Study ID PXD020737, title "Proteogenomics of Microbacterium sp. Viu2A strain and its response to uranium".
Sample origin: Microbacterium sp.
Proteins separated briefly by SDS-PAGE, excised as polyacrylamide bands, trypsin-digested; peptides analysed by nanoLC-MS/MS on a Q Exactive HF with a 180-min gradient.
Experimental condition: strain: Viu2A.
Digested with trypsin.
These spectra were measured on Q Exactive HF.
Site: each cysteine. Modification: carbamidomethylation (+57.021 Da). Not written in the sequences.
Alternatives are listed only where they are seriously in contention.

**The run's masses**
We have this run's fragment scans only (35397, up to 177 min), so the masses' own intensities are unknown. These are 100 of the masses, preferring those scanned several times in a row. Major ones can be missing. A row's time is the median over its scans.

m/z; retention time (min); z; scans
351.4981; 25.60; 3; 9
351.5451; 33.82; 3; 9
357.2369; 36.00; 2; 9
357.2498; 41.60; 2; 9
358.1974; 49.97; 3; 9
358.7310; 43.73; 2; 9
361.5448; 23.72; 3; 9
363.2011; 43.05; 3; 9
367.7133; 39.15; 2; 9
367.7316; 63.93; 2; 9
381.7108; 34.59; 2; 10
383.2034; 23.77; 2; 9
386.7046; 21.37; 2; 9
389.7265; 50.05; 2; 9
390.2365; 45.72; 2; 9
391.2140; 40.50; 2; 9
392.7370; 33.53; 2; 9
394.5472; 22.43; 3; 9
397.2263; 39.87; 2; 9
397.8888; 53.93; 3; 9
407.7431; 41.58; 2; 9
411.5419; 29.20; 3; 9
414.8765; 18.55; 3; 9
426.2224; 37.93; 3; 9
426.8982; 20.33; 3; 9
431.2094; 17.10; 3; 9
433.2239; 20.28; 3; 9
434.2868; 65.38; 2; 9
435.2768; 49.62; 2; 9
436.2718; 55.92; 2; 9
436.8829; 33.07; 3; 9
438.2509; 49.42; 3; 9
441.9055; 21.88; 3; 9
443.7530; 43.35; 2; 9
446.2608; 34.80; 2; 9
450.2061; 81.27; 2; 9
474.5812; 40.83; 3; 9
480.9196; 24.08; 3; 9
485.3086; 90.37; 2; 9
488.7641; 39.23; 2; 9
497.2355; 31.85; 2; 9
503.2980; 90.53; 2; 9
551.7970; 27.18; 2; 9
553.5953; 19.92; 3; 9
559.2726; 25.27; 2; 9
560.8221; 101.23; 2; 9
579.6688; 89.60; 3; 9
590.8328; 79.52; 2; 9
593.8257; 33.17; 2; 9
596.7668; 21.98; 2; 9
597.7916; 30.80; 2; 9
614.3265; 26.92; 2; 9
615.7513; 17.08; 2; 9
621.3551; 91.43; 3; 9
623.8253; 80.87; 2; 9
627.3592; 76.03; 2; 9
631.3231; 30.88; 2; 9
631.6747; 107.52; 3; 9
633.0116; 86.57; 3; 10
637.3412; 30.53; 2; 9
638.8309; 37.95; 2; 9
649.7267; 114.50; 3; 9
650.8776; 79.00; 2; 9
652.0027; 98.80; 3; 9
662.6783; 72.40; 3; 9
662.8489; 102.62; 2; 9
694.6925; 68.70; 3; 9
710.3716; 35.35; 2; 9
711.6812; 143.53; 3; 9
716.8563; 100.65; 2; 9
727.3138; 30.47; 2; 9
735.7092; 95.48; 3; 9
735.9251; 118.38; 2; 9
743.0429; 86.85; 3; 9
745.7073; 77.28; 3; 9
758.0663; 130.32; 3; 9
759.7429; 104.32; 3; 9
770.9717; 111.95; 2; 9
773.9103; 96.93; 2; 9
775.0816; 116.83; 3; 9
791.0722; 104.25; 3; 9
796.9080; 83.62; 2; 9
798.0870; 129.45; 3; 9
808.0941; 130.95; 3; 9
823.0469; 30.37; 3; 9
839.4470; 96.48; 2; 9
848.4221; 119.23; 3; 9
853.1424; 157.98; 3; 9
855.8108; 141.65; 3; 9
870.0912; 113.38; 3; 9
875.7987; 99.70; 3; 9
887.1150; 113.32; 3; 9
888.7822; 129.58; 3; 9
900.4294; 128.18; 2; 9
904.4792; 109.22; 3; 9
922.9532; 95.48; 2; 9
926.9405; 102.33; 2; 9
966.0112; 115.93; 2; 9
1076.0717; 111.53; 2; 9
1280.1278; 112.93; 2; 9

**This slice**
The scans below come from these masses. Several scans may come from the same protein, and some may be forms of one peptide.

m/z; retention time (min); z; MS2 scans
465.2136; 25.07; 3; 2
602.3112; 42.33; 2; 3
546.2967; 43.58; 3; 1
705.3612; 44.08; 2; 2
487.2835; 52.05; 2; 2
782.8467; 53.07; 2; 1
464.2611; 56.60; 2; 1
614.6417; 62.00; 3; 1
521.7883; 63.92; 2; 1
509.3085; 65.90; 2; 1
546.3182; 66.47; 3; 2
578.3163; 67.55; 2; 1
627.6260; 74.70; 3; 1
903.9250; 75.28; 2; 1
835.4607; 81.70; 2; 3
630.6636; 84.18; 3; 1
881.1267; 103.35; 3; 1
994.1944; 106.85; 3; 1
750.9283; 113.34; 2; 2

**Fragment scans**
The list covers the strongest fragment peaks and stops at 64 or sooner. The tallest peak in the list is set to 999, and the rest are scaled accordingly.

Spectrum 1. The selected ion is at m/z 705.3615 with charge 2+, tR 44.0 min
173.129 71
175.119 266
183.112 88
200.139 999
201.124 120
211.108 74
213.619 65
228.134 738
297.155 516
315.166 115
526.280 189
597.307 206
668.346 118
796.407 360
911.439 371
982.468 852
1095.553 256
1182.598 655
Proposed sequence: NLSIADQAAHVDR [very high, 99%]
Source protein: IMP dehydrogenase (guaB, A0ACD4B9H0, Microbacterium maritypicum)
Fragment matches:
175.119: y(1)
526.280: y(4)
597.307: y(5)
668.346: y(6)
796.407: y(7)
911.439: y(8)
982.468: y(9)
1095.553: y(10)
1182.598: y(11)
228.134: b(2)
315.166: b(3)
211.108: b(2)-NH3
297.155: b(3)-H2O
200.139: a(2)
173.129: internal LS-CO
183.112: internal LS-H2O
201.124: internal LS

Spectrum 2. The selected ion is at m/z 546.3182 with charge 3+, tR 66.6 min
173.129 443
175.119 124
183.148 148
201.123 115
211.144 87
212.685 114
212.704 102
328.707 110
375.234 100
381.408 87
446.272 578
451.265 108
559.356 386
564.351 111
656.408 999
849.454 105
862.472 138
Proposed sequence: AGLELPLGTEPLTIGR [high, 90%]
Source protein: FHA domain-containing protein (MTE01_18670, A0A4Y3QLF4, Microbacterium testaceum)
Fragment matches:
175.119: y(1)
446.272: y(4)
559.356: y(5)
656.408: y(6)
328.707: y(6)^2
183.148: internal LP-CO
211.144: internal LP

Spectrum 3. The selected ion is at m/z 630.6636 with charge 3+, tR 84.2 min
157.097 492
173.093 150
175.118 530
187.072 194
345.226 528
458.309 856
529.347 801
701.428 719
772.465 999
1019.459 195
Proposed sequence: GVGETLSCGTGVAATALAVR [high, 90%]
Source protein: Diaminopimelate epimerase (dapF, A0ACD4B236, Microbacterium maritypicum)
Fragment matches:
175.118: y(1)
345.226: y(3)
458.309: y(4)
529.347: y(5)
701.428: y(7)
772.465: y(8)
157.097: b(2)
1019.459: b(11)
173.093: internal AT
187.072: internal GE

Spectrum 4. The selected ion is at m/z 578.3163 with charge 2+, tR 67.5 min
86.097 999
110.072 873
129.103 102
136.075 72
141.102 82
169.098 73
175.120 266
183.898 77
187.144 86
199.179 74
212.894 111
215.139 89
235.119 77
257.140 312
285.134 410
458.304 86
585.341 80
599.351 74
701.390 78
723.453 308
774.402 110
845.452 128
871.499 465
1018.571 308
Proposed sequence: HFGIGADGILR [high, 95%]
Source protein: Diaminopimelate epimerase (dapF, A0ACD4B236, Microbacterium maritypicum)
Fragment matches:
175.120: y(1)
458.304: y(4)
701.390: y(7)
871.499: y(9)
1018.571: y(10)
285.134: b(2)
257.140: a(2)
86.097: L/I immonium
110.072: H immonium

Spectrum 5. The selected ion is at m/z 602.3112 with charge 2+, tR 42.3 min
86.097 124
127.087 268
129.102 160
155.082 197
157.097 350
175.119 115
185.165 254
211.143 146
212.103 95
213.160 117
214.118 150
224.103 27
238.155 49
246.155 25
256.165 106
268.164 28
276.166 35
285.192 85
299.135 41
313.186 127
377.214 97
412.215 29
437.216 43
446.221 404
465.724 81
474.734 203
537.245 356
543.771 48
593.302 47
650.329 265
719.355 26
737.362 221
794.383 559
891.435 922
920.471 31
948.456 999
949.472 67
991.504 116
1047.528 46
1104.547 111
Proposed sequence: VGVGPGSICTTR [very high, 99%]
Source protein: IMP dehydrogenase (guaB, A0ACD4B9H0, Microbacterium maritypicum)
Fragment matches:
175.119: y(1)
276.166: y(2)
377.214: y(3)
537.245: y(4)
650.329: y(5)
737.362: y(6)
794.383: y(7)
891.435: y(8)
446.221: y(8)^2
948.456: y(9)
474.734: y(9)^2
1047.528: y(10)
1104.547: y(11)
157.097: b(2)
256.165: b(3)
313.186: b(4)
719.355: y(6)-H2O
437.216: y(8)-H2O^2
465.724: y(9)-H2O^2
543.771: y(11)-H2O^2
238.155: b(3)-H2O
129.102: a(2)
285.192: a(4)
593.302: parent-H2O^2
127.087: internal GP-CO
155.082: internal GP
212.103: internal GPG
214.118: internal GVG
299.135: internal GPGS
86.097: L/I immonium

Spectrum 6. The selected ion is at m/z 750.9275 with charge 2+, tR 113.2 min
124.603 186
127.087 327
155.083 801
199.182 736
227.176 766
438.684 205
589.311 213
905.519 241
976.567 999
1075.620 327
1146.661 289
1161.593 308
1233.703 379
Proposed sequence: GPLSAVAYQLVGGLR [high, 90%]
Source protein: IMP dehydrogenase (guaB, A0ACD4B9H0, Microbacterium maritypicum)
Fragment matches:
905.519: y(8)
976.567: y(9)
1075.620: y(10)
1146.661: y(11)
1233.703: y(12)
155.083: b(2)
127.087: a(2)

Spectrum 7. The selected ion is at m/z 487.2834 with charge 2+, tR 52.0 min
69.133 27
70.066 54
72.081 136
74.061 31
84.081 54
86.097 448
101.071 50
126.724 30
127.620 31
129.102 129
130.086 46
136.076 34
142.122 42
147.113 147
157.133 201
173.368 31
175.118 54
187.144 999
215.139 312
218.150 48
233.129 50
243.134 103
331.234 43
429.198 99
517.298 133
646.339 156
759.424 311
Proposed sequence: TLIEADIAK [very high, 99%]
Source protein: Kojibiose phosphorylase (MLI01_04840, A0A4Y4B456, Microbacterium maritypicum)
Fragment matches:
147.113: y(1)
218.150: y(2)
331.234: y(3)
517.298: y(5)
646.339: y(6)
759.424: y(7)
215.139: b(2)
129.102: y(1)-H2O
130.086: y(1)-NH3
74.061: a(1)
187.144: a(2)
243.134: internal IE
429.198: internal IEAD
84.081: K-NH3 immonium
86.097: L/I immonium

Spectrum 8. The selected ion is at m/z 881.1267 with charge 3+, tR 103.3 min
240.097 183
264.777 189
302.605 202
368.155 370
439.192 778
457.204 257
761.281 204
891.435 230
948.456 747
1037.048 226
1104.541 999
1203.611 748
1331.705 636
Relative to scan 5, this peptide measures about 1437.75 Da heavier. The peaks in common include scan 5's y(8), y(9) and y(11).
Proposed sequence: EGAQALIDAGVDAVKVGVGPGSICTTR [low, 60%]
Source protein: IMP dehydrogenase (guaB, A0ACD4B9H0, Microbacterium maritypicum), if the peptide is right
Fragment matches:
891.435: y(8)
948.456: y(9)
1104.541: y(11)
1203.611: y(12)
1331.705: y(13)
457.204: b(5)
240.097: b(3)-H2O
368.155: b(4)-H2O
439.192: b(5)-H2O

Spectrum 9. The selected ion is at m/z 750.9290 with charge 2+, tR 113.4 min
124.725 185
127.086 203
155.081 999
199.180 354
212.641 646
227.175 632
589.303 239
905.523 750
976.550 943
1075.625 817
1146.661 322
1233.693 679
The same precursor as scan 6 and at about the same time. Recurring here: scan 6's b(2), y(8), y(9), y(10), y(11) and y(12).
Proposed sequence: GPLSAVAYQLVGGLR [high, 90%]
Source protein: IMP dehydrogenase (guaB, A0ACD4B9H0, Microbacterium maritypicum)
Fragment matches:
905.523: y(8)
976.550: y(9)
1075.625: y(10)
1146.661: y(11)
1233.693: y(12)
155.081: b(2)
127.086: a(2)

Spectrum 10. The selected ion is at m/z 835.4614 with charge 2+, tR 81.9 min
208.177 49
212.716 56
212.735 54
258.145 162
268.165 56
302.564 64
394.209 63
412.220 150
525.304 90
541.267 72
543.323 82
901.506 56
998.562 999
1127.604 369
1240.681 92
Proposed sequence: SGLATIEPGSTLPIGTR [high, 90%]
Source protein: Diaminopimelate epimerase (dapF, A0ACD4B236, Microbacterium maritypicum)
Fragment matches:
901.506: y(9)
998.562: y(10)
1240.681: y(12)
258.145: b(3)
543.323: b(6)
1127.604: b(12)
412.220: b(5)-H2O
525.304: b(6)-H2O
268.165: internal PIG

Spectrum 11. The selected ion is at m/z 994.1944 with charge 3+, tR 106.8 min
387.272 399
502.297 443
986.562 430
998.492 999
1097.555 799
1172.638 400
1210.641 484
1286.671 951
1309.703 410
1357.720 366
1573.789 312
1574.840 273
Proposed sequence: AEALRDAGVDVLVVDTANGQSQGVIDLVR [high, 90%]
Source protein: IMP dehydrogenase (guaB, A0ACD4B9H0, Microbacterium maritypicum)
Fragment matches:
387.272: y(3)
502.297: y(4)
986.562: y(9)
998.492: b(10)
1097.555: b(11)
1210.641: b(12)
1309.703: b(13)

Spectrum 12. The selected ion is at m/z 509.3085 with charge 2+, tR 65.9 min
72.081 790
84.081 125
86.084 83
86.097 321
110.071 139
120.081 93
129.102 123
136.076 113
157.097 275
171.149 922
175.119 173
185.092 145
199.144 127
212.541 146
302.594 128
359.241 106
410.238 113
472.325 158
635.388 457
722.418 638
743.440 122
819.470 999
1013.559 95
Proposed sequence: VVPSYLLAR [very high, 99%]
Source protein: Neutral metalloproteinase (PWF71_01640, A0AAJ5VBV7, Microbacterium maritypicum)
Fragment matches:
175.119: y(1)
359.241: y(3)
472.325: y(4)
635.388: y(5)
722.418: y(6)
819.470: y(7)
410.238: y(7)^2
199.144: b(2)
171.149: a(2)
157.097: internal PS-CO
185.092: internal PS
72.081: V immonium
86.097: L/I immonium
136.076: Y immonium

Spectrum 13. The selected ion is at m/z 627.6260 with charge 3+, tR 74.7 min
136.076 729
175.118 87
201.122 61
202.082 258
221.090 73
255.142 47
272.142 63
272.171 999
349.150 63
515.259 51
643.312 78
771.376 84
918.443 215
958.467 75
Proposed sequence: SNFAFNNPAFQQQDPR [very high, 99%]
Source protein: Bax inhibitor-1/YccA family protein (PWF71_04670, A0AAJ5VCX9, Microbacterium maritypicum)
Fragment matches:
175.118: y(1)
272.171: y(2)
515.259: y(4)
643.312: y(5)
771.376: y(6)
918.443: y(7)
202.082: b(2)
349.150: b(3)
255.142: y(2)-NH3

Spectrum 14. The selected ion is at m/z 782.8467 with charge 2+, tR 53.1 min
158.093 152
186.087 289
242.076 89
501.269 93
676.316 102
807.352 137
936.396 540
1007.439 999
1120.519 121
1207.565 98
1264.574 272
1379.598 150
Proposed sequence: NADGSIAEMCGNGIR [very high, 99%]
Source protein: Diaminopimelate epimerase (dapF, A0ACD4B236, Microbacterium maritypicum)
Fragment matches:
676.316: y(6)
807.352: y(7)
936.396: y(8)
1007.439: y(9)
1120.519: y(10)
1207.565: y(11)
1264.574: y(12)
1379.598: y(13)
186.087: b(2)
158.093: a(2)

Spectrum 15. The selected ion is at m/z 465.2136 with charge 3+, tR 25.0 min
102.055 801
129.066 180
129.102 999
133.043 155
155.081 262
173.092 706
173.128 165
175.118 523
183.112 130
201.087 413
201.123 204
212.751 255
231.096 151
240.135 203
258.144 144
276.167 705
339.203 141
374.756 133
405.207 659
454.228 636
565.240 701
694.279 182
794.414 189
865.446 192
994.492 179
Proposed sequence: EKVDLDECETR [very high, 99%]
Source protein: Uncharacterized protein (NMQ05_03870, A0ACD4B8X1, Microbacterium maritypicum)
Fragment matches:
175.118: y(1)
276.167: y(2)
405.207: y(3)
565.240: y(4)
694.279: y(5)
258.144: b(2)
240.135: b(2)-H2O
339.203: b(3)-H2O
454.228: b(4)-H2O
102.055: a(1)
231.096: internal ET
133.043: C(cam) immonium

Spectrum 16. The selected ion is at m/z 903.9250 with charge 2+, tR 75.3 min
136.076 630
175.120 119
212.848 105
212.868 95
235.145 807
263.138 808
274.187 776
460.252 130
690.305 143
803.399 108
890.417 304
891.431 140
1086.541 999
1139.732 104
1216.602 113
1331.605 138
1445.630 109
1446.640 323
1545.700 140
Proposed sequence: VYVDDEPVSLDDADVR [very high, 99%]
Source protein: Kojibiose phosphorylase (MLI01_04840, A0A4Y4B456, Microbacterium maritypicum)
Fragment matches:
175.120: y(1)
274.187: y(2)
460.252: y(4)
690.305: y(6)
890.417: y(8)
1086.541: y(10)
1445.630: y(13)
263.138: b(2)
235.145: a(2)
136.076: Y immonium

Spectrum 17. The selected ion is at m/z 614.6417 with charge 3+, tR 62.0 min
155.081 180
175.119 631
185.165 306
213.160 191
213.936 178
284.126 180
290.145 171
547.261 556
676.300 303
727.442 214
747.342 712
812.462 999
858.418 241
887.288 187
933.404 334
Proposed sequence: LVDRTGLGPGEAEAWDR [very high, 99%]
Source protein: Kojibiose phosphorylase (MLI01_04840, A0A4Y4B456, Microbacterium maritypicum)
Fragment matches:
175.119: y(1)
290.145: y(2)
547.261: y(4)
676.300: y(5)
747.342: y(6)
933.404: y(8)
213.160: b(2)
812.462: b(8)
185.165: a(2)
155.081: internal GP
284.126: internal PGE

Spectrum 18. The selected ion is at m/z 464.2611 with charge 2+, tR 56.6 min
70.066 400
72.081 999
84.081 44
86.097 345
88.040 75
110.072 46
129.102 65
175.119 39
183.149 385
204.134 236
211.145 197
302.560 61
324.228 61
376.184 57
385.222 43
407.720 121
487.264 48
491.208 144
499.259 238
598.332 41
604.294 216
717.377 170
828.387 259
Proposed sequence: LPLIDGDGK [very high, 99%]
Source protein: IMP dehydrogenase (guaB, A0ACD4B9H0, Microbacterium maritypicum)
Fragment matches:
204.134: y(2)
376.184: y(4)
491.208: y(5)
604.294: y(6)
717.377: y(7)
407.720: y(8)^2
211.145: b(2)
324.228: b(3)
129.102: y(1)-H2O
183.149: a(2)
70.066: P immonium
84.081: K-NH3 immonium
86.097: L/I immonium
88.040: D immonium

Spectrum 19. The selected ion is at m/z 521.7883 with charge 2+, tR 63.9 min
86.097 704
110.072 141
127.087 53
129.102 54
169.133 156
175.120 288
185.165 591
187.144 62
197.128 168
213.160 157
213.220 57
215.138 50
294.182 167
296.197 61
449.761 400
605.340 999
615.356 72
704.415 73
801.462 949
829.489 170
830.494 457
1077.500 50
Proposed sequence: SGPPVPFSVR [very high, 99%]
Source protein: Kojibiose phosphorylase (MLI01_04840, A0A4Y4B456, Microbacterium maritypicum)
Fragment matches:
175.120: y(1)
605.340: y(5)
704.415: y(6)
801.462: y(7)
449.761: y(8)^2
169.133: internal PV-CO
197.128: internal PV
294.182: internal PPV

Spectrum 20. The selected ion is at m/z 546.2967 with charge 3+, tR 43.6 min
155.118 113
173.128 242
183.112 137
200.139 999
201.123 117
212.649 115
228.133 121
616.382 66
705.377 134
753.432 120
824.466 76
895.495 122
Relative to scan 1, this peptide measures about 227.16 Da heavier. Recurring here: that scan's b(2). Shifted by that mass: scan 1's y(4) to 753.432 (y(6) here), y(5) to 824.466 (y(7) here), y(6) to 895.495 (y(8) here).
Proposed sequence: NLSIADQAAHVDRVK [high, 90%]
Source protein: IMP dehydrogenase (guaB, A0ACD4B9H0, Microbacterium maritypicum)
Fragment matches:
616.382: y(5)
753.432: y(6)
824.466: y(7)
895.495: y(8)
705.377: y(13)^2
228.133: b(2)
200.139: a(2)
173.128: internal LS-CO
183.112: internal LS-H2O
201.123: internal LS

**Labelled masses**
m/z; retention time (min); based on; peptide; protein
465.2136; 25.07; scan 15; EKVDLDECETR; Uncharacterized protein (A0ACD4B8X1)
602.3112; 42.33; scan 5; VGVGPGSICTTR; guaB
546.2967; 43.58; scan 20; NLSIADQAAHVDRVK; guaB
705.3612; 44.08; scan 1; NLSIADQAAHVDR; guaB
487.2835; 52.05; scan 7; TLIEADIAK; Kojibiose phosphorylase (A0A4Y4B456)
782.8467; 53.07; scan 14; NADGSIAEMCGNGIR; dapF
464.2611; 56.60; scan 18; LPLIDGDGK; guaB
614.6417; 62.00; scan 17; LVDRTGLGPGEAEAWDR; Kojibiose phosphorylase (A0A4Y4B456)
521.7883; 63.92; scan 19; SGPPVPFSVR; Kojibiose phosphorylase (A0A4Y4B456)
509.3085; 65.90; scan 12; VVPSYLLAR; Neutral metalloproteinase (A0AAJ5VBV7)
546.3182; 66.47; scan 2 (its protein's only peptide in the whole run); AGLELPLGTEPLTIGR; FHA domain-containing protein (A0A4Y3QLF4) (rests on one peptide)
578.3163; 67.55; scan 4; HFGIGADGILR; dapF
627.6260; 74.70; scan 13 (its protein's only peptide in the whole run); SNFAFNNPAFQQQDPR; Bax inhibitor-1/YccA family protein (A0AAJ5VCX9) (rests on one peptide)
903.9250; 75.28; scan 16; VYVDDEPVSLDDADVR; Kojibiose phosphorylase (A0A4Y4B456)
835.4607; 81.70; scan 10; SGLATIEPGSTLPIGTR; dapF
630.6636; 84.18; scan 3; GVGETLSCGTGVAATALAVR; dapF
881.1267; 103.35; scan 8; EGAQALIDAGVDAVKVGVGPGSICTTR (uncertain); guaB, if the peptide is right
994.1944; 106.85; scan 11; AEALRDAGVDVLVVDTANGQSQGVIDLVR; guaB
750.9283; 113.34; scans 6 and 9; GPLSAVAYQLVGGLR; guaB

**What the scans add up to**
- Scans 1, 5, 6, 9, 11, 18 and 20: 6 peptides of IMP dehydrogenase (guaB, A0ACD4B9H0, Microbacterium maritypicum). These scans cover residues 76-90, 188-196, 239-267, 304-315 and 439-453 of its 500 residues. Scan 8 may belong here too.
- Scans 3, 4, 10 and 14: 4 peptides of Diaminopimelate epimerase (dapF, A0ACD4B236, Microbacterium maritypicum). These scans cover residues 38-48, 76-90, 99-115 and 221-240 of its 290 residues.
- Scans 7, 16, 17 and 19: 4 peptides of Kojibiose phosphorylase (MLI01_04840, A0A4Y4B456, Microbacterium maritypicum). These scans cover residues 91-106, 248-256, 549-565 and 764-773 of its 834 residues.